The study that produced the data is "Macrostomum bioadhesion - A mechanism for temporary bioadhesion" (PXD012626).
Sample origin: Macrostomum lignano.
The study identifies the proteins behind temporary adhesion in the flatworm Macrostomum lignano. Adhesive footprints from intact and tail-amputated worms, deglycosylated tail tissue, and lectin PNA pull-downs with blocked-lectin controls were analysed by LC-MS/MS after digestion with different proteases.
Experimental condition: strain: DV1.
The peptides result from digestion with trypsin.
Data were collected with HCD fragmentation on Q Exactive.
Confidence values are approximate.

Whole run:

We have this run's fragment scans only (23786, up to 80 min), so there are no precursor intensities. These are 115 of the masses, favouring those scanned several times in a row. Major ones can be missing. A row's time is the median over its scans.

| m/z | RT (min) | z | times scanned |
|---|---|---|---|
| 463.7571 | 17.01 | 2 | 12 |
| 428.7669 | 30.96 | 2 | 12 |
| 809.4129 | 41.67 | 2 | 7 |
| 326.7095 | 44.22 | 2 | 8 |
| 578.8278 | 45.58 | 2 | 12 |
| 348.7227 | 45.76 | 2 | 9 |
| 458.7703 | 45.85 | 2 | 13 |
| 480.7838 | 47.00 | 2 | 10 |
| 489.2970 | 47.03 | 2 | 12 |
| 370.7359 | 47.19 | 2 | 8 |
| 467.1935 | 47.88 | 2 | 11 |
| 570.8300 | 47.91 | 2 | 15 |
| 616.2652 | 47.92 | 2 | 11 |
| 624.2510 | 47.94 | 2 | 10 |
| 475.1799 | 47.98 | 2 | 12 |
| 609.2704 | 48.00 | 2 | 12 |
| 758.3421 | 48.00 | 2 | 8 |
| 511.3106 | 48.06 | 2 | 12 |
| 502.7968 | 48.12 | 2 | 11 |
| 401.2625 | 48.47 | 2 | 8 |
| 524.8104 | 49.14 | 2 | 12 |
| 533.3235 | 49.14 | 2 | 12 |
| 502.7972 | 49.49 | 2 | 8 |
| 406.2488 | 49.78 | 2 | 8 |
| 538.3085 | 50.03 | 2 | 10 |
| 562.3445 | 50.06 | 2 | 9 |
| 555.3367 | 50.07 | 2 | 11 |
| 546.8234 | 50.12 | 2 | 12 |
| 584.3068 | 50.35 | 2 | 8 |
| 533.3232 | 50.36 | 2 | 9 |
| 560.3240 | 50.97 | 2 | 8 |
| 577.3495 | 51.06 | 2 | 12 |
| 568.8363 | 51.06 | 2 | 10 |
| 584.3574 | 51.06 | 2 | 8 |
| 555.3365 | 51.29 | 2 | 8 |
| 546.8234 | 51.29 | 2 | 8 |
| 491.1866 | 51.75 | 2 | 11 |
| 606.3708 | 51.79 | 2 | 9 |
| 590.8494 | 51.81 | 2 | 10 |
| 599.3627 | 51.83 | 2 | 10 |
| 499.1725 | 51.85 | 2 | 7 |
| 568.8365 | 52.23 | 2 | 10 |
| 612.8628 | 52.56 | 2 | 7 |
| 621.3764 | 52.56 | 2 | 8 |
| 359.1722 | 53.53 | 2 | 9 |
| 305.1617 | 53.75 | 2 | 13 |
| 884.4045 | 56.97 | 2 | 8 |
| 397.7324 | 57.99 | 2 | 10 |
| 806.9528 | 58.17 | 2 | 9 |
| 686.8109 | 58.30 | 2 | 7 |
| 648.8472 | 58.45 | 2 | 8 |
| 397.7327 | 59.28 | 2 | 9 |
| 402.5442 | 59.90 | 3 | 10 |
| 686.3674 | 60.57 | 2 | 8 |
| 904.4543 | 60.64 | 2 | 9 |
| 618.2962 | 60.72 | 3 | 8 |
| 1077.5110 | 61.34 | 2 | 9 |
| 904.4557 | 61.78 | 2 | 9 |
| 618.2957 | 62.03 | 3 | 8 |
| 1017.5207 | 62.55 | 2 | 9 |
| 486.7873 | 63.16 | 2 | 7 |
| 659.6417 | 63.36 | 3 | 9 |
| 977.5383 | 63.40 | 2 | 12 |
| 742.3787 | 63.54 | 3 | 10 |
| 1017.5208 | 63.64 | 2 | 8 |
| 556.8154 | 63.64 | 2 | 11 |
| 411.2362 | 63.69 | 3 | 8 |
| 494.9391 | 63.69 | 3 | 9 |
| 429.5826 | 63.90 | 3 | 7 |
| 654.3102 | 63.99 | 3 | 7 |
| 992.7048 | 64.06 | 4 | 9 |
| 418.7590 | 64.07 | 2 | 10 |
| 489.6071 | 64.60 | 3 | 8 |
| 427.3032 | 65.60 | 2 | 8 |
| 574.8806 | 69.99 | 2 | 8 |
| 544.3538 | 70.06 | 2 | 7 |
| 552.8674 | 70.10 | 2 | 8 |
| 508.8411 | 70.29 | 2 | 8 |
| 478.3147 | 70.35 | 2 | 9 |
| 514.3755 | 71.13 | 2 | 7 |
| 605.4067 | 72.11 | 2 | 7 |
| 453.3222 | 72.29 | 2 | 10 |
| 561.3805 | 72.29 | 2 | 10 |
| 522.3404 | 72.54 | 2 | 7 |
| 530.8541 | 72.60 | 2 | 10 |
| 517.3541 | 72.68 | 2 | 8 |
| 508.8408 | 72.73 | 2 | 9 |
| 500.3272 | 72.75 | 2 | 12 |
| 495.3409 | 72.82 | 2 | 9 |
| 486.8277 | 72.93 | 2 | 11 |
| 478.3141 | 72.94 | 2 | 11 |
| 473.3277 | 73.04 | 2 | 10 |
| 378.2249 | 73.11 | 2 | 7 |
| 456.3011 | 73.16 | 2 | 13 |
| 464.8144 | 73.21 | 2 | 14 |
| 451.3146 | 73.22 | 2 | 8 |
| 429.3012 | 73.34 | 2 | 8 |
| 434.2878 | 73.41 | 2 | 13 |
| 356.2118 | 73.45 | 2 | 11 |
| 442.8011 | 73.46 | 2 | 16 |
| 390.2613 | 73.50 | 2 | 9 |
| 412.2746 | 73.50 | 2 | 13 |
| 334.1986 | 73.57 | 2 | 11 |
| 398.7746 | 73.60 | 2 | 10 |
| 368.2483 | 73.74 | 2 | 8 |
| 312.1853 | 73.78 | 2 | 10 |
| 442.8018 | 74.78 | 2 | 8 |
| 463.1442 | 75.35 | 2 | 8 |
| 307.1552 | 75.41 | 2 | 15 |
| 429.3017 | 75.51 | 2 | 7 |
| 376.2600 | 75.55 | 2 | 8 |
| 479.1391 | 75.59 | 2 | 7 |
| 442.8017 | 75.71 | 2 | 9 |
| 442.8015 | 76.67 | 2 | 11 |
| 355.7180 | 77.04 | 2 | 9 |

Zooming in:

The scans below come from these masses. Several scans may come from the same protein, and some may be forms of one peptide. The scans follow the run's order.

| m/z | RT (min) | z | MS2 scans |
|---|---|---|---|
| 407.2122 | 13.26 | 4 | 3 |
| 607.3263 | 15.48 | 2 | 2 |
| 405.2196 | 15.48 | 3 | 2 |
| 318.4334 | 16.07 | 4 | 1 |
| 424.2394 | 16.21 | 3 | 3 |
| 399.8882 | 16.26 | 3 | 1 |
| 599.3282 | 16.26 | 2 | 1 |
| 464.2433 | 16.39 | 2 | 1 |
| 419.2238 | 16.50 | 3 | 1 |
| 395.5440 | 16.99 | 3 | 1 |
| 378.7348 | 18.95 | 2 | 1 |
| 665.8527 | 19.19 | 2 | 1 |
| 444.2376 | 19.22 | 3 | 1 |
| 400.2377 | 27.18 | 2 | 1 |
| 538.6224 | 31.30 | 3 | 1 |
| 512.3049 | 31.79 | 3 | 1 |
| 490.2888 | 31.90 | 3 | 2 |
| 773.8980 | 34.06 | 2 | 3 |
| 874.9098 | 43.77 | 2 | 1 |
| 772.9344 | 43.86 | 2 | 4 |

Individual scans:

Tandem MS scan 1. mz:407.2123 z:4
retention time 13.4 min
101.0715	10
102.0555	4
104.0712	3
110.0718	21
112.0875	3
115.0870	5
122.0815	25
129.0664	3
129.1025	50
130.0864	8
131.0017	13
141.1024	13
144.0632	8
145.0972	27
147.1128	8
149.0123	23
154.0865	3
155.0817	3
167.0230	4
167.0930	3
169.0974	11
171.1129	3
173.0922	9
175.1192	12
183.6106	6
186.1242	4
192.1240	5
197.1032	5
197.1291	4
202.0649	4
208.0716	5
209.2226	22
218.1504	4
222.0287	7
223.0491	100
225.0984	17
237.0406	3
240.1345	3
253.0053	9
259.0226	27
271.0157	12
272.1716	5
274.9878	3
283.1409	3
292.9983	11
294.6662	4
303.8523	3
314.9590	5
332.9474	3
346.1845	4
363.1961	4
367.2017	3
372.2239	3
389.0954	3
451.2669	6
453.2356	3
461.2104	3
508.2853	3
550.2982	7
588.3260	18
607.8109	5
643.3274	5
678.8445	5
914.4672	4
Fragment assignments: 101.07 is immonium Q | 102.06 is immonium E | 112.09 is immonium R-17 | 129.10 is y1-18 | 130.09 is y1-17 | 145.10 is a2 | 147.11 is y1 | 155.08 is b2-18 | 173.09 is b2 | 186.12 is y2-18 | 367.20 is y10^3 | 372.22 is y4 | 550.30 is y10^2 | 607.81 is y11^2 | 643.33 is y12^2 | 678.84 is y13^2 | 914.47 is y8
Potential peptides: {"TAPAAN[+0.9840]GKEEQRPAGK": "90%"}
Source protein: non-specific serine/threonine protein kinase (BOX15_Mlig034205g3, A0A267EX76)

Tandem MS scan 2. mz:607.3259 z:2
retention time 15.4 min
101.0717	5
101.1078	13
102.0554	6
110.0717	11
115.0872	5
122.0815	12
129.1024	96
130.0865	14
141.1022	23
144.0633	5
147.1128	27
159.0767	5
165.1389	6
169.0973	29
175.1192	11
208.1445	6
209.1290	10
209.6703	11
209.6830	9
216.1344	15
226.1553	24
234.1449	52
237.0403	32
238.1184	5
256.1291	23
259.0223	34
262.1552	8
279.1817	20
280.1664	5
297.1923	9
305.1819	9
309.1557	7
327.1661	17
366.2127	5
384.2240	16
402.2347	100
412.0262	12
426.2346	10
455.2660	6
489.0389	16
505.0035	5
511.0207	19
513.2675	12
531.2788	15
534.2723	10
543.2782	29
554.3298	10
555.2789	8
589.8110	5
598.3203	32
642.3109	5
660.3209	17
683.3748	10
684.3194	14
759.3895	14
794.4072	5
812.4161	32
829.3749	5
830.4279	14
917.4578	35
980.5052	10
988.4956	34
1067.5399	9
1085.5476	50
Fragment assignments: 101.11 is a1 | 102.06 is immonium E | 129.10 is y1-18 | 130.09 is y1-17 | 141.10 is internal PA-28 | 147.11 is y1 | 159.08 is internal AS | 169.10 is internal PA | 208.14 is b2-18 | 209.13 is b2-17 | 216.13 is y2-18 | 226.16 is b2 | 234.14 is y2 | 238.12 is internal PAS-18 | 256.13 is internal PAS | 279.18 is b3-18 | 280.17 is b3-17 | 297.19 is b3 | 305.18 is y3 | 327.17 is internal PASA | 366.21 is b4-18 | 384.22 is b4 | 402.23 is y4 | 426.23 is internal PASAV | 455.27 is b5 | 513.27 is y5-18 | 531.28 is y5 | 534.27 is b11^2 | 543.28 is y11^2 | 554.33 is b6 | 555.28 is internal PASAVE | 598.32 is parent-18^2 | 642.31 is y6-18 | 660.32 is y6 | 683.37 is b7 | 759.39 is y7 | 794.41 is b8-18 | 812.42 is b8 | 830.43 is y8 | 917.46 is y9 | 980.51 is b10 | 988.50 is y10 | 1067.54 is b11 | 1085.55 is y11
Potential peptides: {"KPASAVEEPASK": "99%"}
Source protein: a variant or close relative of non-specific serine/threonine protein kinase (BOX15_Mlig034205g3, A0A267EX76)

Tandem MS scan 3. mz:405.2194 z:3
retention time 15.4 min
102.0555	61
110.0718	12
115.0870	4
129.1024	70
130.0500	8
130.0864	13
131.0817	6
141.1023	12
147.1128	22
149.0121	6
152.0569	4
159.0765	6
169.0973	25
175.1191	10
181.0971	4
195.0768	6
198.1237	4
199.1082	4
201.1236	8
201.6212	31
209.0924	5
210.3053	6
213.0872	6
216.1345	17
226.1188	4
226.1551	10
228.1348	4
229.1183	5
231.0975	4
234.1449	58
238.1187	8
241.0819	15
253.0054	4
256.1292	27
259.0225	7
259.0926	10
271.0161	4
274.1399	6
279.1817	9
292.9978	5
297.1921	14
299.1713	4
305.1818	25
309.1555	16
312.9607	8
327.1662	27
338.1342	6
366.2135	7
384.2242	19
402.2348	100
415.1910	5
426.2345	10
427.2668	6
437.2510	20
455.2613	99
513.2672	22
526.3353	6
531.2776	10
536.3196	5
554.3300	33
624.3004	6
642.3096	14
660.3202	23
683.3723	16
Same neutral mass as scan 2, at another charge and at about the same time. Recurring here: that scan's b6, b7, y1, y2, y3, y4, y5 and y6.
Fragment assignments: 102.06 is immonium E | 129.10 is y1-18 | 130.09 is y1-17 | 131.08 is internal AS-28 | 141.10 is internal PA-28 | 147.11 is y1 | 159.08 is internal AS | 169.10 is internal PA | 201.12 is internal VE-28 | 201.62 is y4^2 | 216.13 is y2-18 | 226.16 is b2 | 228.13 is b5^2 | 229.12 is internal VE | 231.10 is internal EE-28 | 234.14 is y2 | 238.12 is internal PAS-18 | 241.08 is internal EE-18 | 256.13 is internal PAS | 259.09 is internal EE | 279.18 is b3-18 | 297.19 is b3 | 305.18 is y3 | 327.17 is internal PASA | 366.21 is b4-18 | 384.22 is b4 | 402.23 is y4 | 426.23 is internal PASAV | 427.27 is a5 | 437.25 is b5-18 | 455.26 is b5 | 513.27 is y5-18 | 526.34 is a6 | 531.28 is y5 | 536.32 is b6-18 | 554.33 is b6 | 642.31 is y6-18 | 660.32 is y6 | 683.37 is b7
Potential peptides: {"KPASAVEEPASK": "99%"}
Source protein: a variant or close relative of non-specific serine/threonine protein kinase (BOX15_Mlig034205g3, A0A267EX76)

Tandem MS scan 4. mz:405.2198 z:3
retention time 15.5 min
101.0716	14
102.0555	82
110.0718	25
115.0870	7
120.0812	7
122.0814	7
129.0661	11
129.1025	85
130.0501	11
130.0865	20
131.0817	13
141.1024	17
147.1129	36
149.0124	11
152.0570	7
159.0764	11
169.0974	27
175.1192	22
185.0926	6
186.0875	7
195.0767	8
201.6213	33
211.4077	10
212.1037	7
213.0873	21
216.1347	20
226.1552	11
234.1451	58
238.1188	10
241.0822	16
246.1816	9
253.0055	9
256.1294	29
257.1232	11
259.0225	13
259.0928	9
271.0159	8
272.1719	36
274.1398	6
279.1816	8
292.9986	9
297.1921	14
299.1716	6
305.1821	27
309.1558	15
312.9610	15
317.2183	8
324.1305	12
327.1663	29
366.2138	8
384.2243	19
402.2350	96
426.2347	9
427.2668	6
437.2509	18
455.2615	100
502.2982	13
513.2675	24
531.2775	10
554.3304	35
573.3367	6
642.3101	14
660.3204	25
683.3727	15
Same neutral mass as scan 2, at another charge and at about the same time. Recurring here: scan 2's b6, b7, y1, y2, y3, y4, y5 and y6.
Fragment assignments: 102.06 is immonium E | 129.10 is y1-18 | 130.09 is y1-17 | 131.08 is internal AS-28 | 141.10 is internal PA-28 | 147.11 is y1 | 159.08 is internal AS | 169.10 is internal PA | 201.62 is y4^2 | 216.13 is y2-18 | 226.16 is b2 | 234.15 is y2 | 238.12 is internal PAS-18 | 241.08 is internal EE-18 | 256.13 is internal PAS | 259.09 is internal EE | 279.18 is b3-18 | 297.19 is b3 | 305.18 is y3 | 327.17 is internal PASA | 366.21 is b4-18 | 384.22 is b4 | 402.24 is y4 | 426.23 is internal PASAV | 427.27 is a5 | 437.25 is b5-18 | 455.26 is b5 | 513.27 is y5-18 | 531.28 is y5 | 554.33 is b6 | 642.31 is y6-18 | 660.32 is y6 | 683.37 is b7
Potential peptides: {"KPASAVEEPASK": "99%"}
Source protein: a variant or close relative of non-specific serine/threonine protein kinase (BOX15_Mlig034205g3, A0A267EX76)

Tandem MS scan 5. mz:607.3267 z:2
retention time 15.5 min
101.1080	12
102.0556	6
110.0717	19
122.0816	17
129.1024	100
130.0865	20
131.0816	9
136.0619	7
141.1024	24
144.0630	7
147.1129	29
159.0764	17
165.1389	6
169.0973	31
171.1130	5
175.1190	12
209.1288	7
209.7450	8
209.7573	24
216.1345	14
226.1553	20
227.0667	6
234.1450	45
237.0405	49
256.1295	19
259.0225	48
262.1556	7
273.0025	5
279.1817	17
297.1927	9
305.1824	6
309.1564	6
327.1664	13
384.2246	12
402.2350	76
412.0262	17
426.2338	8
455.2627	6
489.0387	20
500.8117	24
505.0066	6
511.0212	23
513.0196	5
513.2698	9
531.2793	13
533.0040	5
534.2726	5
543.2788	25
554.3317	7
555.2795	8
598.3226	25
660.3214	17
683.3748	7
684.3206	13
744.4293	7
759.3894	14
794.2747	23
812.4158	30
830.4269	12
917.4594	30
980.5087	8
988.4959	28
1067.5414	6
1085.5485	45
The same neutral mass as scan 4, at another charge and at about the same time. Recurring here: that scan's b6, b7, y1, y2, y3, y4, y5 and y6.
Fragment assignments: 101.11 is a1 | 102.06 is immonium E | 129.10 is y1-18 | 130.09 is y1-17 | 131.08 is internal AS-28 | 141.10 is internal PA-28 | 147.11 is y1 | 159.08 is internal AS | 169.10 is internal PA | 171.11 is internal AV | 209.13 is b2-17 | 216.13 is y2-18 | 226.16 is b2 | 234.15 is y2 | 256.13 is internal PAS | 279.18 is b3-18 | 297.19 is b3 | 305.18 is y3 | 327.17 is internal PASA | 384.22 is b4 | 402.24 is y4 | 426.23 is internal PASAV | 455.26 is b5 | 513.27 is y5-18 | 531.28 is y5 | 534.27 is b11^2 | 543.28 is y11^2 | 554.33 is b6 | 555.28 is internal PASAVE | 598.32 is parent-18^2 | 660.32 is y6 | 683.37 is b7 | 759.39 is y7 | 812.42 is b8 | 830.43 is y8 | 917.46 is y9 | 980.51 is b10 | 988.50 is y10 | 1067.54 is b11 | 1085.55 is y11
Potential peptides: {"KPASAVEEPASK": "99%"}
Source protein: a variant or close relative of non-specific serine/threonine protein kinase (BOX15_Mlig034205g3, A0A267EX76)

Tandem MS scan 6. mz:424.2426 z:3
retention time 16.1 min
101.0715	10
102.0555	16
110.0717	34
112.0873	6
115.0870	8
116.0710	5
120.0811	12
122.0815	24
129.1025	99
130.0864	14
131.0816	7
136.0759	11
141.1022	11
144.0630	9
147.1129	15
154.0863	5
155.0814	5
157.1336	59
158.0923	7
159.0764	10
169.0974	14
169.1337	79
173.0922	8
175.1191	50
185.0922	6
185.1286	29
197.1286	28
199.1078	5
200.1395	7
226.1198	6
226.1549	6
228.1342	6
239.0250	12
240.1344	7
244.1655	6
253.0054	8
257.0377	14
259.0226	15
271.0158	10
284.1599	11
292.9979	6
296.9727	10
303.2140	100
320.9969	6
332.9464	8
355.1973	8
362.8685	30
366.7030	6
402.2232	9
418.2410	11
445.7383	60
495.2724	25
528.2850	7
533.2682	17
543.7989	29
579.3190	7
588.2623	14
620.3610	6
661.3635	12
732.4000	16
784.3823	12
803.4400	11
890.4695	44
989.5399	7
Fragment assignments: 112.09 is immonium R-17 | 131.08 is internal SA-28 | 141.10 is internal AP-28 | 157.13 is a2 | 158.09 is y1-17 | 159.08 is internal SA | 169.10 is internal AP | 169.13 is internal PV-28 | 175.12 is y1 | 185.13 is b2 | 197.13 is internal PV | 200.14 is internal AK | 284.16 is internal PVS | 303.21 is y2 | 355.20 is internal APVS | 362.87 is y10^3 | 366.70 is y6^2 | 402.22 is y7^2 | 418.24 is y3 | 445.74 is y8^2 | 495.27 is y9^2 | 533.27 is y4 | 543.80 is y10^2 | 579.32 is y11^2 | 661.36 is y5 | 732.40 is y6 | 803.44 is y7 | 890.47 is y8 | 989.54 is y9
Potential peptides: {"IAPVSAAKDDKR": "99%"}
Source protein: non-specific serine/threonine protein kinase (BOX15_Mlig034205g3, A0A267EX76)

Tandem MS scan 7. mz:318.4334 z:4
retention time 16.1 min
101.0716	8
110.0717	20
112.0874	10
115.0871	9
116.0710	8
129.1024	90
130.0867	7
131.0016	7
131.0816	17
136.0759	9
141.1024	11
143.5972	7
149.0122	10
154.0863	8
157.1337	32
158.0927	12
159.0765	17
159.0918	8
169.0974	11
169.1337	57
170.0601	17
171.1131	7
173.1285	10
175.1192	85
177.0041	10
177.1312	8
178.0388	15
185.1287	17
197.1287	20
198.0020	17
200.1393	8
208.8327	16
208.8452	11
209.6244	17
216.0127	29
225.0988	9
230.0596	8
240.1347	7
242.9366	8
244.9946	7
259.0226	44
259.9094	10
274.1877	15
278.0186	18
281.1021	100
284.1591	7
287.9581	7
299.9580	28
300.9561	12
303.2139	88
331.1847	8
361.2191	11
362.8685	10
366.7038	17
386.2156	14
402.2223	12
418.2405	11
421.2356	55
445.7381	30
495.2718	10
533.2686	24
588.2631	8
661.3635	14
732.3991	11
The same neutral mass as scan 6, at another charge and at about the same time. Recurring here: that scan's y4, y5, y6, y6^2, y7^2, y8^2, y9^2 and y10^3.
Fragment assignments: 112.09 is immonium R-17 | 143.60 is y2-17^2 | 157.13 is a2 | 158.09 is y1-17 | 175.12 is y1 | 185.13 is b2 | 209.62 is y3^2 | 284.16 is internal PVS | 303.21 is y2 | 331.18 is y5^2 | 361.22 is b8-17^2 | 362.87 is y10^3 | 366.70 is y6^2 | 402.22 is y7^2 | 418.24 is y3 | 445.74 is y8^2 | 495.27 is y9^2 | 533.27 is y4 | 661.36 is y5 | 732.40 is y6
Potential peptides: {"IAPVSAAKDDKR": "99%"}
Source protein: non-specific serine/threonine protein kinase (BOX15_Mlig034205g3, A0A267EX76)

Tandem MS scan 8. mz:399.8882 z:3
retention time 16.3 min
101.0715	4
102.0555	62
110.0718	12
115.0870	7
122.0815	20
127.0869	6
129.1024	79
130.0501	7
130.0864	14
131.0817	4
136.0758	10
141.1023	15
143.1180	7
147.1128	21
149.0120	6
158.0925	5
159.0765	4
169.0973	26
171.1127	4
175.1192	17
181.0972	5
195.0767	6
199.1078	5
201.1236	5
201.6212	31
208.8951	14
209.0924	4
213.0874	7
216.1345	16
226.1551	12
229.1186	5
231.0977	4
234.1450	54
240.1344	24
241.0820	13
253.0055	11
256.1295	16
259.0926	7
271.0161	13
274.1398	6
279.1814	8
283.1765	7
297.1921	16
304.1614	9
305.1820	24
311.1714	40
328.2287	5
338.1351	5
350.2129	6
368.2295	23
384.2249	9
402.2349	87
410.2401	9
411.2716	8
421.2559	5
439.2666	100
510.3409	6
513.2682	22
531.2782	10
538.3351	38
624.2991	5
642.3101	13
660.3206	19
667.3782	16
Fragment assignments: 102.06 is immonium E | 129.10 is y1-18 | 130.09 is y1-17 | 131.08 is internal AS-28 | 141.10 is internal PA-28 | 143.12 is internal AV-28 | 147.11 is y1 | 159.08 is internal AS | 169.10 is internal PA | 171.11 is internal AV | 201.12 is internal VE-28 | 201.62 is y4^2 | 216.13 is y2-18 | 226.16 is b2 | 229.12 is internal VE | 231.10 is internal EE-28 | 234.15 is y2 | 240.13 is internal PAA | 241.08 is internal EE-18 | 256.13 is internal PAS | 259.09 is internal EE | 279.18 is b3-18 | 297.19 is b3 | 305.18 is y3 | 311.17 is internal PAAA | 368.23 is b4 | 384.22 is y4-18 | 402.23 is y4 | 410.24 is internal PAAAV | 411.27 is a5 | 421.26 is b5-18 | 439.27 is b5 | 510.34 is a6 | 513.27 is y5-18 | 531.28 is y5 | 538.34 is b6 | 642.31 is y6-18 | 660.32 is y6 | 667.38 is b7
Potential peptides: {"KPAAAVEEPASK": "99%"}
Source protein: non-specific serine/threonine protein kinase (BOX15_Mlig034205g3, A0A267EX76)

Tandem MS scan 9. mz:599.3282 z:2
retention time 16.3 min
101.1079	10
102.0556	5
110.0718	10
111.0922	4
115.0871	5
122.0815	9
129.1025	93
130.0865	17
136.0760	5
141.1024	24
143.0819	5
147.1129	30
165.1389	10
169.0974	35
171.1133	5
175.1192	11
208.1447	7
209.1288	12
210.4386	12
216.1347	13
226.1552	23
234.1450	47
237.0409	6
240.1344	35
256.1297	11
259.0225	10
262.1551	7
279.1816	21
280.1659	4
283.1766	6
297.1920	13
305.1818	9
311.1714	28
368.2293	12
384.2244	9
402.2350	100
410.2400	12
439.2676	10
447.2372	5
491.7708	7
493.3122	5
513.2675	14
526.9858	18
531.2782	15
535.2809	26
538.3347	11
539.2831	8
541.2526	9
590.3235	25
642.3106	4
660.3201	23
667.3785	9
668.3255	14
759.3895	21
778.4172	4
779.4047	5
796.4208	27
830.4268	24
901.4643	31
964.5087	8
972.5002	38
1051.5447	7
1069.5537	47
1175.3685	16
The same neutral mass as scan 8, in a different charge state and at about the same time. The peaks in common include that scan's b6, b7, y1, y2, y3, y4, y5 and y6.
Fragment assignments: 101.11 is a1 | 102.06 is immonium E | 115.09 is internal AA-28 | 129.10 is y1-18 | 130.09 is y1-17 | 141.10 is internal PA-28 | 143.08 is internal AA | 147.11 is y1 | 169.10 is internal PA | 171.11 is internal AV | 208.14 is b2-18 | 209.13 is b2-17 | 216.13 is y2-18 | 226.16 is b2 | 234.15 is y2 | 240.13 is internal PAA | 256.13 is internal PAS | 279.18 is b3-18 | 280.17 is b3-17 | 297.19 is b3 | 305.18 is y3 | 311.17 is internal PAAA | 368.23 is b4 | 384.22 is y4-18 | 402.24 is y4 | 410.24 is internal PAAAV | 439.27 is b5 | 447.24 is b9^2 | 513.27 is y5-18 | 531.28 is y5 | 535.28 is y11^2 | 538.33 is b6 | 539.28 is internal PAAAVE | 590.32 is parent-18^2 | 642.31 is y6-18 | 660.32 is y6 | 667.38 is b7 | 759.39 is y7 | 778.42 is b8-18 | 796.42 is b8 | 830.43 is y8 | 901.46 is y9 | 964.51 is b10 | 972.50 is y10 | 1051.54 is b11 | 1069.55 is y11
Potential peptides: {"KPAAAVEEPASK": "99%"}
Source protein: non-specific serine/threonine protein kinase (BOX15_Mlig034205g3, A0A267EX76)

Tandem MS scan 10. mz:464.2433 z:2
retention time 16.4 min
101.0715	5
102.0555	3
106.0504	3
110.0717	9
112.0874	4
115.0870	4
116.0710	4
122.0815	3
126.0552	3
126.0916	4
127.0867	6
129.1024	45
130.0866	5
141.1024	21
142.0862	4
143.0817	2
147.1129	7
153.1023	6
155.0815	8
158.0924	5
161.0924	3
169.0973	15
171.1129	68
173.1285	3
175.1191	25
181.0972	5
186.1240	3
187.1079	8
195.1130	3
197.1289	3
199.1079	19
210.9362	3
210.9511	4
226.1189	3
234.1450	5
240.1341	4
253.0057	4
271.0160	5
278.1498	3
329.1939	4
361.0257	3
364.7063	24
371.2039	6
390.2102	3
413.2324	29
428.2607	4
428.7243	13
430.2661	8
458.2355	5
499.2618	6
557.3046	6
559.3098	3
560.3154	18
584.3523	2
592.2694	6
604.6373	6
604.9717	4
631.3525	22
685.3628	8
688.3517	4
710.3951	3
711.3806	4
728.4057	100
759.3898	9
Fragment assignments: 102.06 is immonium E | 129.10 is y1-18 | 130.09 is y1-17 | 141.10 is a2 | 147.11 is y1 | 169.10 is b2 | 234.15 is y2 | 240.13 is b3 | 428.72 is y8^2 | 430.27 is y4 | 559.31 is y5 | 688.35 is y6 | 759.39 is y7
Potential peptides: {"APAEEPVSK": "99%"}
Source protein: non-specific serine/threonine protein kinase (BOX15_Mlig034205g3, A0A267EX76)

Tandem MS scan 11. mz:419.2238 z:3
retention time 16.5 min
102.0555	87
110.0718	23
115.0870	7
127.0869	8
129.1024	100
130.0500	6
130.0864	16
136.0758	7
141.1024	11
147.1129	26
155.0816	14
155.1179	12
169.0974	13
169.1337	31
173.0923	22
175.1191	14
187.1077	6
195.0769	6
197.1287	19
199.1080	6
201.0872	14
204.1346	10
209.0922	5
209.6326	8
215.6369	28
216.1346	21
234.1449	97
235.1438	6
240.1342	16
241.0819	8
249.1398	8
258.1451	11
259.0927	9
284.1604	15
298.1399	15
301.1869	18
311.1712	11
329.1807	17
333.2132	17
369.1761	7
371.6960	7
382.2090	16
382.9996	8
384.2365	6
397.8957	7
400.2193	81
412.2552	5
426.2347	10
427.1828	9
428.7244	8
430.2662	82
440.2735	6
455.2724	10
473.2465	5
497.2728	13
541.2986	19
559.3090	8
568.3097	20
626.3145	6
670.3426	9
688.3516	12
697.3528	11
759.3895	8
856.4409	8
Against scan 10, the neutral mass is about 328.18 Da heavier. Shared peaks include scan 10's y1, y2, y4, y5, y6, y7 and y8^2. Moved by the same mass: scan 10's b2 to 497.27 (b5 here), b3 to 568.31 (b6 here).
Fragment assignments: 102.06 is immonium E | 129.10 is y1-18 | 130.09 is y1-17 | 141.10 is internal AP-28 | 147.11 is y1 | 169.10 is internal AP | 169.13 is internal PV-28 | 173.09 is internal EA-28 | 187.11 is internal VS | 197.13 is internal PV | 201.09 is internal EA | 215.64 is y4^2 | 216.13 is y2-18 | 234.14 is y2 | 240.13 is b2-18 | 241.08 is internal EE-18 | 249.14 is b5^2 | 258.15 is b2 | 259.09 is internal EE | 284.16 is internal PVS | 298.14 is internal PAE | 301.19 is a3 | 311.17 is b3-18 | 329.18 is b3 | 333.21 is y3 | 369.18 is internal EAAP | 382.21 is b4-18 | 400.22 is b4 | 412.26 is y4-18 | 427.18 is internal PAEE | 428.72 is y8^2 | 430.27 is y4 | 497.27 is b5 | 541.30 is y5-18 | 559.31 is y5 | 568.31 is b6 | 670.34 is y6-18 | 688.35 is y6 | 697.35 is b7 | 759.39 is y7 | 856.44 is y8
Potential peptides: {"KEAAPAEEPVSK": "90%", "AEKAPAEEPVSK": "5%"}
Source protein: non-specific serine/threonine protein kinase (BOX15_Mlig034205g3, A0A267EX76)

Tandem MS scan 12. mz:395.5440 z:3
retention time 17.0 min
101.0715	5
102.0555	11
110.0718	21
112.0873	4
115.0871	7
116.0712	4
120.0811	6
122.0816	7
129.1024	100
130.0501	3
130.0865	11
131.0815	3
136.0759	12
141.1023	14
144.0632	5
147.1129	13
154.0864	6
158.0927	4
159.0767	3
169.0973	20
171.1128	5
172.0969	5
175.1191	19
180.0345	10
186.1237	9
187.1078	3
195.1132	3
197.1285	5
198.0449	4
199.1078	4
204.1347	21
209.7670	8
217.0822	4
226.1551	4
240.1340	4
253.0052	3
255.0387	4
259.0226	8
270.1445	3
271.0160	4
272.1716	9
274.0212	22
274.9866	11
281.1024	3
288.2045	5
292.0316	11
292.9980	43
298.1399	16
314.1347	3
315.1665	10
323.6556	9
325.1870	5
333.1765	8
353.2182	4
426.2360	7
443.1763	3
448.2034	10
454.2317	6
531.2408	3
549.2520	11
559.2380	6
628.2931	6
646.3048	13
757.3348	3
Fragment assignments: 102.06 is immonium E | 129.10 is y1-18 | 130.09 is y1-17 | 147.11 is y1 | 186.12 is y2-18 | 187.11 is y2-17 | 197.13 is b4-17^2 | 204.13 is y2 | 298.14 is internal PAE | 314.13 is internal PTD | 315.17 is y3-18 | 323.66 is y6^2 | 333.18 is y3 | 426.24 is internal KPAE | 443.18 is internal EPTD | 448.20 is y4 | 531.24 is y5-18 | 549.25 is y5 | 628.29 is y6-18 | 646.30 is y6 | 757.33 is y7-18
Potential peptides: {"IKPAEPTDEGK": "99%"}
Source protein: non-specific serine/threonine protein kinase (BOX15_Mlig034205g3, A0A267EX76)

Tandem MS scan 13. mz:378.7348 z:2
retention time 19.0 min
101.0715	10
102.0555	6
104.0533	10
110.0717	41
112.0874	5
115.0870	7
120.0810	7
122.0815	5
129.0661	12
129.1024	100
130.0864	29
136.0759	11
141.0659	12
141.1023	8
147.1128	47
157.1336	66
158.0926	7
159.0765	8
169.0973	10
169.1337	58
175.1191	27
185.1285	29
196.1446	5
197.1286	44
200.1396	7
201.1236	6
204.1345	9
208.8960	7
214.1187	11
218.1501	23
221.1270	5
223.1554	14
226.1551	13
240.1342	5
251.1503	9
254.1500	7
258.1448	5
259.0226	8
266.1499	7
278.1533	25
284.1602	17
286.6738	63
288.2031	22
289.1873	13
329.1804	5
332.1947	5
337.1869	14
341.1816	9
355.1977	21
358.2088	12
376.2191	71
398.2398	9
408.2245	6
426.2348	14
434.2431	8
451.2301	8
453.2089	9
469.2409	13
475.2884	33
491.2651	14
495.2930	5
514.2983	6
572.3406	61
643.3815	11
Compared with scan 7, the neutral mass is about 514.25 Da lighter. Recurring here: that scan's b2. Moved by the same mass: scan 7's y5 to 147.11 (y1 here), y6 to 218.15 (y2 here).
Fragment assignments: 129.10 is y1-18 | 130.09 is y1-17 | 147.11 is y1 | 157.13 is a2 | 185.13 is b2 | 200.14 is y2-18 | 201.12 is y2-17 | 218.15 is y2 | 240.13 is internal VSA-18 | 258.14 is internal VSA | 266.15 is internal PVS-18 | 284.16 is internal PVS | 286.67 is y6^2 | 289.19 is y3 | 329.18 is internal VSAA | 355.20 is internal APVS | 358.21 is y4-18 | 376.22 is y4 | 426.23 is internal PVSAA | 475.29 is y5 | 572.34 is y6 | 643.38 is y7
Potential peptides: {"IAPVSAAK": "99%"}
Source protein: non-specific serine/threonine protein kinase (BOX15_Mlig034205g3, A0A267EX76)

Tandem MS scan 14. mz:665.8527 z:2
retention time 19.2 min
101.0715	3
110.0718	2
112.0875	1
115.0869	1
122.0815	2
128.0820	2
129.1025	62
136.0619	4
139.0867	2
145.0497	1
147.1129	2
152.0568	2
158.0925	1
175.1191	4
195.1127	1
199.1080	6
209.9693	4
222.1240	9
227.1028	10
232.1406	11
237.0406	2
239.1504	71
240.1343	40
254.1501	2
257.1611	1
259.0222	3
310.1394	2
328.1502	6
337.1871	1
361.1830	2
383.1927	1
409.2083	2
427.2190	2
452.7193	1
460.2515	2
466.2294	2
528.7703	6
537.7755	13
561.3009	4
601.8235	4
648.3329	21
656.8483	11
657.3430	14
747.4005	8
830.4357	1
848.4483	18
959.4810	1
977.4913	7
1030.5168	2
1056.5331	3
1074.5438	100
Fragment assignments: 101.07 is a1 | 112.09 is immonium R-17 | 158.09 is y1-17 | 175.12 is y1 | 199.11 is internal PE-28 | 227.10 is internal PE | 232.14 is y2 | 239.15 is b2-18 | 240.13 is b2-17 | 257.16 is b2 | 310.14 is internal PET-18 | 328.15 is internal PET | 337.19 is b3-17 | 361.18 is y3 | 427.22 is internal PETV | 460.25 is y4 | 466.23 is b4-17 | 528.77 is y10-18^2 | 537.78 is y10^2 | 561.30 is y5 | 601.82 is y11^2 | 648.33 is y6 | 656.85 is parent-18^2 | 657.34 is parent-17^2 | 747.40 is y7 | 830.44 is y8-18 | 848.45 is y8 | 959.48 is y9-18 | 977.49 is y9 | 1056.53 is y10-18 | 1074.54 is y10
Potential peptides: {"QKPETVSTVEGR": "99%"}
Source protein: non-specific serine/threonine protein kinase (BOX15_Mlig034205g3, A0A267EX76)

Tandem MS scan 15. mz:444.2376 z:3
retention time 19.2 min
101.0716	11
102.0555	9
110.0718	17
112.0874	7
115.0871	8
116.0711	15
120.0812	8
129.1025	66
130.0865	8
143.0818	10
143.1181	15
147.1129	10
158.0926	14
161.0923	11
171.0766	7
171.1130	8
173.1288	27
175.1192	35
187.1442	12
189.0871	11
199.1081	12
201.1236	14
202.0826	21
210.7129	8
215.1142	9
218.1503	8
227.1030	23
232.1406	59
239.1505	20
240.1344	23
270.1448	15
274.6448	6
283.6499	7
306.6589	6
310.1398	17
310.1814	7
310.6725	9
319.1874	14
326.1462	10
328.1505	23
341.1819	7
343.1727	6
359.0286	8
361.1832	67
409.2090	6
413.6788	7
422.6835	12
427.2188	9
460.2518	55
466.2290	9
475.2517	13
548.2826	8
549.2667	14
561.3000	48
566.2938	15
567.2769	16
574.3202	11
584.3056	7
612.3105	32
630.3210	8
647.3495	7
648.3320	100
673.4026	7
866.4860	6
Same neutral mass as scan 14, at another charge and at about the same time. Shared peaks include that scan's y1, y2, y3, y4, y5 and y6.
Fragment assignments: 101.07 is a1 | 102.06 is immonium E | 112.09 is immonium R-17 | 158.09 is y1-17 | 161.09 is internal ST-28 | 171.08 is internal ST-18 | 173.13 is internal TV-28 | 175.12 is y1 | 189.09 is internal ST | 199.11 is internal PE-28 | 201.12 is internal TV | 215.11 is y2-17 | 227.10 is internal PE | 232.14 is y2 | 239.15 is b2-18 | 240.13 is b2-17 | 283.65 is b5-18^2 | 310.14 is internal PET-18 | 328.15 is internal PET | 343.17 is y3-18 | 361.18 is y3 | 427.22 is internal PETV | 460.25 is y4 | 466.23 is b4-17 | 561.30 is y5 | 566.29 is b5-18 | 567.28 is b5-17 | 584.31 is b5 | 630.32 is y6-18 | 648.33 is y6
Potential peptides: {"QKPETVSTVEGR": "99%"}
Source protein: non-specific serine/threonine protein kinase (BOX15_Mlig034205g3, A0A267EX76)

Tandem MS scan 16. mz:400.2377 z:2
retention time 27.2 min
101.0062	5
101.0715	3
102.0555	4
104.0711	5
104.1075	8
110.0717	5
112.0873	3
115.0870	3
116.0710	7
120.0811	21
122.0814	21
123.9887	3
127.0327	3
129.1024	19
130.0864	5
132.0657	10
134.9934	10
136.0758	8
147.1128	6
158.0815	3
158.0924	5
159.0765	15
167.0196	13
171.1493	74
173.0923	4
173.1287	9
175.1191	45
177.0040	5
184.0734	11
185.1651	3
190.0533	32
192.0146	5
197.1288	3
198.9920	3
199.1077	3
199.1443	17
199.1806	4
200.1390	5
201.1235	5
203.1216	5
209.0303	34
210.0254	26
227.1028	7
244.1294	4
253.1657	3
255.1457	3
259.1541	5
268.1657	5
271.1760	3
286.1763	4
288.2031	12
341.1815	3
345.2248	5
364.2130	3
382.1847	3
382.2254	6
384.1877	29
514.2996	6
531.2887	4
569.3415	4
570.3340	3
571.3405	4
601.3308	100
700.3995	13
Fragment assignments: 102.06 is immonium E | 112.09 is immonium R-17 | 158.09 is y1-17 | 171.15 is a2 | 173.13 is internal SL-28 | 175.12 is y1 | 199.11 is internal PE-28 | 199.14 is b2 | 201.12 is internal SL | 227.10 is internal PE | 268.17 is b3-18 | 286.18 is b3 | 384.19 is y3-17 | 514.30 is y4 | 601.33 is y5 | 700.40 is y6
Potential peptides: {"VVSLPER": "50%", "something unlisted": "50%"}
Source protein: non-specific serine/threonine protein kinase (BOX15_Mlig034205g3, A0A267EX76), if the peptide is right

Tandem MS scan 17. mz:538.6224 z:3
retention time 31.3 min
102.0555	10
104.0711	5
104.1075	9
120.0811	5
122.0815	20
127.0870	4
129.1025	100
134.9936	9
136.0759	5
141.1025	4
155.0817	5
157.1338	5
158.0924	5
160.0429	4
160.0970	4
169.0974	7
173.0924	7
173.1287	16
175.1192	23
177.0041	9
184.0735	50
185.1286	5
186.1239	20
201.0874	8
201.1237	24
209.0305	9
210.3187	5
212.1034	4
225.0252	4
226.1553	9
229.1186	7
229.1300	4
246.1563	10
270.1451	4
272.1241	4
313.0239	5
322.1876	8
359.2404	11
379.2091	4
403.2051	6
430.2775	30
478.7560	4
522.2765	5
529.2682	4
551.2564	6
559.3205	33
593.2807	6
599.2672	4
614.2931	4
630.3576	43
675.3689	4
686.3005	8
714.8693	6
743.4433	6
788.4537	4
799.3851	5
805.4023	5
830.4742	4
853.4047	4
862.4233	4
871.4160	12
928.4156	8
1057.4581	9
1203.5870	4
Fragment assignments: 102.06 is immonium E | 158.09 is y1-17 | 169.10 is b2-17 | 175.12 is y1 | 186.12 is b2 | 229.13 is y2-17 | 246.16 is y2 | 272.12 is internal AEA | 359.24 is y3 | 430.28 is y4 | 559.32 is y5 | 599.27 is internal PKEDE | 630.36 is y6 | 686.30 is internal PKEDES | 714.87 is y13^2 | 743.44 is y7 | 830.47 is y8 | 853.40 is b8-18 | 871.42 is b8 | 1203.59 is y11
Potential peptides: {"GKPKEDESLAEALAR": "99%"}
Source protein: non-specific serine/threonine protein kinase (BOX15_Mlig034205g3, A0A267EX76)

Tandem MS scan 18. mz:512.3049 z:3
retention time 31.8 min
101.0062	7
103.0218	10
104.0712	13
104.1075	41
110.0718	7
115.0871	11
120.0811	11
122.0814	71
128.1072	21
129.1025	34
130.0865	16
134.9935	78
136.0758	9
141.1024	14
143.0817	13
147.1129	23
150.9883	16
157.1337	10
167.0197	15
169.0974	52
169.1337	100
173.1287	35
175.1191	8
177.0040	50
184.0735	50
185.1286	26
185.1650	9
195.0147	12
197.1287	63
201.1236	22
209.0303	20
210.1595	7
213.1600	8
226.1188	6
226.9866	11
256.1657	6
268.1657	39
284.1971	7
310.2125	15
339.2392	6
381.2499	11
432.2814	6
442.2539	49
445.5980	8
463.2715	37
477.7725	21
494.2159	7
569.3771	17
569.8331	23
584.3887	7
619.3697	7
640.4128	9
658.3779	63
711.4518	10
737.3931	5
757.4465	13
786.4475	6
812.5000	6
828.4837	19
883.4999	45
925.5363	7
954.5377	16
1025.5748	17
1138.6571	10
Fragment assignments: 129.10 is y1-18 | 130.09 is y1-17 | 147.11 is y1 | 173.13 is a2 | 201.12 is b2 | 256.17 is internal LAA | 284.20 is internal VLA | 310.21 is internal PVL | 381.25 is internal PVLA | 442.25 is y8^2 | 445.60 is y13^3 | 477.77 is y9^2 | 569.83 is y11^2 | 584.39 is y5 | 619.37 is y12^2 | 786.45 is y7 | 883.50 is y8 | 954.54 is y9 | 1025.57 is y10 | 1138.66 is y11
Potential peptides: {"VTPVLAAPSDRPAIK": "99%"}
Source protein: non-specific serine/threonine protein kinase (BOX15_Mlig034205g3, A0A267EX76)
Apparently also in the isolation window: VPAVPETALK, 2+, precursor 512.81. Ions: 197.13 is b2 | 268.17 is b3 | 432.28 is y4 | 658.38 is y6 | 757.45 is y7 | 828.48 is y8 | 925.54 is y9

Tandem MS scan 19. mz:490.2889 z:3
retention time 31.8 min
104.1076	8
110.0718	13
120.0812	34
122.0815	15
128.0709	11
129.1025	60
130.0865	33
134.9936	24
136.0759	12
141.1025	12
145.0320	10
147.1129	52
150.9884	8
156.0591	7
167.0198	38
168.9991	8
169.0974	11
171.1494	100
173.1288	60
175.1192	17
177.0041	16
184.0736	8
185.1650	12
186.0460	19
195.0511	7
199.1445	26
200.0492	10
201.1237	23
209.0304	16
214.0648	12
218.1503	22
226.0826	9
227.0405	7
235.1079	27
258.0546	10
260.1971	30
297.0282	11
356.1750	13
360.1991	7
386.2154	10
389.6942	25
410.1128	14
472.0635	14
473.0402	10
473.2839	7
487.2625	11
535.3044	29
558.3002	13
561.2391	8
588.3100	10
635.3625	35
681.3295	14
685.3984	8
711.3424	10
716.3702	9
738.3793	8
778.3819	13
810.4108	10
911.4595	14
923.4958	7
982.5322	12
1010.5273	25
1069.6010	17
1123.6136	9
Fragment assignments: 129.10 is y1-18 | 130.09 is y1-17 | 147.11 is y1 | 171.15 is a2 | 199.14 is b2 | 260.20 is y2 | 535.30 is y9^2 | 635.36 is y11^2 | 711.34 is internal PERQEA | 1069.60 is y9
Potential peptides: {"VVSLPERQEAVLK isolated at M+1": "70%", "something unlisted": "30%"}
Source protein: non-specific serine/threonine protein kinase (BOX15_Mlig034205g3, A0A267EX76), if the peptide is right

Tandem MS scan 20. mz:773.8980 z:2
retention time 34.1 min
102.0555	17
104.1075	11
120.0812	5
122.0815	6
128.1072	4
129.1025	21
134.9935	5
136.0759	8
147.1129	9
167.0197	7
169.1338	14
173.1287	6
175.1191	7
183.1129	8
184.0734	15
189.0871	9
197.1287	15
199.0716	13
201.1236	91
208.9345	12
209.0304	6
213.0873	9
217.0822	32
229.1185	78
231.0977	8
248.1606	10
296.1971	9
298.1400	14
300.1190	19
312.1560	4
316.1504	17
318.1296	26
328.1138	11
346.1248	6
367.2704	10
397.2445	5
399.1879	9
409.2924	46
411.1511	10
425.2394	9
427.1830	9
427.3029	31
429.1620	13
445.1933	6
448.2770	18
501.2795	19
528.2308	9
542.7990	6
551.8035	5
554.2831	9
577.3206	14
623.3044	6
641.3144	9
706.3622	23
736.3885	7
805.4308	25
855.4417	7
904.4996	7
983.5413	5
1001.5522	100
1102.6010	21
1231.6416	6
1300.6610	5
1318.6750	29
Fragment assignments: 102.06 is immonium E | 129.10 is y1-18 | 147.11 is y1 | 169.13 is internal PV-28 | 189.09 is internal ES-28 | 197.13 is internal PV | 199.07 is internal ES-18 | 201.12 is a2 | 213.09 is internal ET-18 | 217.08 is internal ES | 229.12 is b2 | 231.10 is internal ET | 248.16 is y2 | 296.20 is internal PVV | 298.14 is b3-18 | 300.12 is internal SET-18 | 316.15 is b3 | 318.13 is internal SET | 328.11 is internal ESE-18 | 346.12 is internal ESE | 397.24 is internal TPVV | 425.24 is internal PVVE | 427.18 is b4-18 | 445.19 is b4 | 448.28 is y4 | 501.28 is y9^2 | 528.23 is b5-18 | 542.80 is y10-18^2 | 551.80 is y10^2 | 554.28 is internal PVVEE | 577.32 is y5 | 641.31 is internal PVVEES | 706.36 is y6 | 805.43 is y7 | 904.50 is y8 | 983.54 is y9-18 | 1001.55 is y9 | 1102.60 is y10 | 1231.64 is y11 | 1300.66 is y12-18 | 1318.68 is y12
Potential peptides: {"VESETPVVEESLTK": "99%"}
Source protein: non-specific serine/threonine protein kinase (BOX15_Mlig034205g3, A0A267EX76)

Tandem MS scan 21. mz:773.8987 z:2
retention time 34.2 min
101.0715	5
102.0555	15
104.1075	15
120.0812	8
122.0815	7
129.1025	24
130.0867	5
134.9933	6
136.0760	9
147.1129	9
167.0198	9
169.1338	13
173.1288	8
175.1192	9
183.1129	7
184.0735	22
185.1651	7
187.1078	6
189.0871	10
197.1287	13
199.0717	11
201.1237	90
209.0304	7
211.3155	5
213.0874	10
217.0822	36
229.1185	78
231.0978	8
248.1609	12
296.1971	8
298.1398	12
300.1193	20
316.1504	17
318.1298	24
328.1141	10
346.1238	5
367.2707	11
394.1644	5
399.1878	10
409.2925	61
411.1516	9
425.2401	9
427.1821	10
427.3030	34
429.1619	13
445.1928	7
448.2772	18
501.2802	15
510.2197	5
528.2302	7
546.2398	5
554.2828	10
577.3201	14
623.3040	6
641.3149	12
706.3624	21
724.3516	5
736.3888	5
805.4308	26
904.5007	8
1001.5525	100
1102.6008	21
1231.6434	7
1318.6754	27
The same precursor as scan 20 and at about the same time. Recurring here: scan 20's y6, y7, y8, y9, y9^2, y10, y11 and y12.
Fragment assignments: 102.06 is immonium E | 129.10 is y1-18 | 130.09 is y1-17 | 147.11 is y1 | 169.13 is internal PV-28 | 189.09 is internal ES-28 | 197.13 is internal PV | 199.07 is internal ES-18 | 201.12 is a2 | 213.09 is internal ET-18 | 217.08 is internal ES | 229.12 is b2 | 231.10 is internal ET | 248.16 is y2 | 296.20 is internal PVV | 298.14 is b3-18 | 300.12 is internal SET-18 | 316.15 is b3 | 318.13 is internal SET | 328.11 is internal ESE-18 | 346.12 is internal ESE | 425.24 is internal PVVE | 427.18 is b4-18 | 445.19 is b4 | 448.28 is y4 | 501.28 is y9^2 | 528.23 is b5-18 | 546.24 is b5 | 554.28 is internal PVVEE | 577.32 is y5 | 641.31 is internal PVVEES | 706.36 is y6 | 805.43 is y7 | 904.50 is y8 | 1001.55 is y9 | 1102.60 is y10 | 1231.64 is y11 | 1318.68 is y12
Potential peptides: {"VESETPVVEESLTK": "99%"}
Source protein: non-specific serine/threonine protein kinase (BOX15_Mlig034205g3, A0A267EX76)

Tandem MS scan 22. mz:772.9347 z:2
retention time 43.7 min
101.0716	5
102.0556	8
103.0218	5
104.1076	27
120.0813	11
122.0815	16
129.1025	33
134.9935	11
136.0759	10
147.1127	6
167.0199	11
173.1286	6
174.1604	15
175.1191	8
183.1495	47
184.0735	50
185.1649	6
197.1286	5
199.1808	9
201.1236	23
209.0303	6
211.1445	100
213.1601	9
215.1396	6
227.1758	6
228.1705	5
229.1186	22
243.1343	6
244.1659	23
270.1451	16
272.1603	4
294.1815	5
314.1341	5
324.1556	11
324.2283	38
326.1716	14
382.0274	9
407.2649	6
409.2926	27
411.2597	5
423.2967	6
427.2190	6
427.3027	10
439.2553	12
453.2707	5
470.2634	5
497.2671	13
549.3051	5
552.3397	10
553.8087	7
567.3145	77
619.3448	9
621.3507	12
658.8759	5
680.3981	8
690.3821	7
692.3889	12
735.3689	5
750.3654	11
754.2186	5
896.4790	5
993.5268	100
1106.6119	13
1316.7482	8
Fragment assignments: 102.06 is immonium E | 129.10 is y1-18 | 147.11 is y1 | 201.12 is a2 | 229.12 is b2 | 244.17 is y2 | 314.13 is internal PSE | 324.16 is internal PPE | 324.23 is internal PLL | 326.17 is b3 | 411.26 is a4 | 427.22 is internal LPSE | 439.26 is b4 | 453.27 is internal EPLL | 470.26 is y4 | 497.27 is y9^2 | 549.31 is y5-18 | 552.34 is b5 | 553.81 is y10^2 | 567.31 is y5 | 658.88 is y12^2 | 680.40 is y6 | 896.48 is y8 | 993.53 is y9 | 1106.61 is y10 | 1316.75 is y12
Potential peptides: {"VEPLLPSELPPEPK": "99%"}
Source protein: non-specific serine/threonine protein kinase (BOX15_Mlig034205g3, A0A267EX76)

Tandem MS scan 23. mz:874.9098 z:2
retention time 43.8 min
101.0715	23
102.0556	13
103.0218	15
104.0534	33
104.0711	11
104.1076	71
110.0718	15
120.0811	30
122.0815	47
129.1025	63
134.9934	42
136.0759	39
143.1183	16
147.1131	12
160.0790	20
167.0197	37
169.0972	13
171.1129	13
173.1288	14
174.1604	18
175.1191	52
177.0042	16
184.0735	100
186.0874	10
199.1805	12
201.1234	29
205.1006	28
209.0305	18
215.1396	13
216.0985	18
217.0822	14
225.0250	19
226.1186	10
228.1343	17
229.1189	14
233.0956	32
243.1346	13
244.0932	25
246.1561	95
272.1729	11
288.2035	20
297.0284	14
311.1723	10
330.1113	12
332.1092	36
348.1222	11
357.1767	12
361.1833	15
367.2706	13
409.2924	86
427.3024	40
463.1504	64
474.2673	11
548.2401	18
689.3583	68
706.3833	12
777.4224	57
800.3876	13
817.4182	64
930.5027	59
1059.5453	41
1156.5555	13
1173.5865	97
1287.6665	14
Fragment assignments: 101.07 is immonium Q | 102.06 is immonium E | 104.05 is immonium M | 175.12 is y1 | 205.10 is a2 | 233.10 is b2 | 246.16 is y2 | 330.11 is b3-18 | 332.11 is internal TDD | 348.12 is b3 | 357.18 is internal INE | 361.18 is y3 | 463.15 is b4 | 474.27 is y4 | 689.36 is y6 | 800.39 is y7-17 | 817.42 is y7 | 930.50 is y8 | 1059.55 is y9 | 1156.56 is y10-17 | 1173.59 is y10
Potential peptides: {"MTDDINEIQSQLDAR": "99%"}
Source protein: non-specific serine/threonine protein kinase (BOX15_Mlig034205g3, A0A267EX76)

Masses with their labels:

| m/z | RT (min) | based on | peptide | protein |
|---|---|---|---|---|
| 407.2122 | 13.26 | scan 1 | TAPAAN[+0.9840]GKEEQRPAGK | non-specific serine/threonine protein kinase (A0A267EX76) |
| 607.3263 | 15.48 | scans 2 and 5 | KPASAVEEPASK | a variant or close relative of non-specific serine/threonine protein kinase (A0A267EX76) |
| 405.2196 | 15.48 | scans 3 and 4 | KPASAVEEPASK | a variant or close relative of non-specific serine/threonine protein kinase (A0A267EX76) |
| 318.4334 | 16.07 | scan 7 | IAPVSAAKDDKR | non-specific serine/threonine protein kinase (A0A267EX76) |
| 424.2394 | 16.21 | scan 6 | IAPVSAAKDDKR | non-specific serine/threonine protein kinase (A0A267EX76) |
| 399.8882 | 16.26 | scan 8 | KPAAAVEEPASK | non-specific serine/threonine protein kinase (A0A267EX76) |
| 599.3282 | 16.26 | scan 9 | KPAAAVEEPASK | non-specific serine/threonine protein kinase (A0A267EX76) |
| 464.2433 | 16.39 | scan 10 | APAEEPVSK | non-specific serine/threonine protein kinase (A0A267EX76) |
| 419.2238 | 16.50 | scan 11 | KEAAPAEEPVSK | non-specific serine/threonine protein kinase (A0A267EX76) |
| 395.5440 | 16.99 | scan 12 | IKPAEPTDEGK | non-specific serine/threonine protein kinase (A0A267EX76) |
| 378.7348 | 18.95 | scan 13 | IAPVSAAK | non-specific serine/threonine protein kinase (A0A267EX76) |
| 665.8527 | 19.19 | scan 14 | QKPETVSTVEGR | non-specific serine/threonine protein kinase (A0A267EX76) |
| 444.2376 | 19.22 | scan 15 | QKPETVSTVEGR | non-specific serine/threonine protein kinase (A0A267EX76) |
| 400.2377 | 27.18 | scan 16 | VVSLPER (uncertain) | non-specific serine/threonine protein kinase (A0A267EX76), if the peptide is right |
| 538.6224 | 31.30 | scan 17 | GKPKEDESLAEALAR | non-specific serine/threonine protein kinase (A0A267EX76) |
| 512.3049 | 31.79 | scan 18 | VTPVLAAPSDRPAIK | non-specific serine/threonine protein kinase (A0A267EX76) |
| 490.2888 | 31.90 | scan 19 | VVSLPERQEAVLK isolated at M+1 (uncertain) | non-specific serine/threonine protein kinase (A0A267EX76), if the peptide is right |
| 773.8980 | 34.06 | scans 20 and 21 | VESETPVVEESLTK | non-specific serine/threonine protein kinase (A0A267EX76) |
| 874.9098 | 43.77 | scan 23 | MTDDINEIQSQLDAR | non-specific serine/threonine protein kinase (A0A267EX76) |
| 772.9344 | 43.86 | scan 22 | VEPLLPSELPPEPK | non-specific serine/threonine protein kinase (A0A267EX76) |

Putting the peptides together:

- Scans 1, 2, 3, 4, 5, 6, 7, 8, 9, 10, 11, 12, 13, 14, 15, 17, 18, 20, 21, 22 and 23: 14 peptides of non-specific serine/threonine protein kinase (BOX15_Mlig034205g3, A0A267EX76) or of its close relatives. Scans 16 and 19 may belong here too.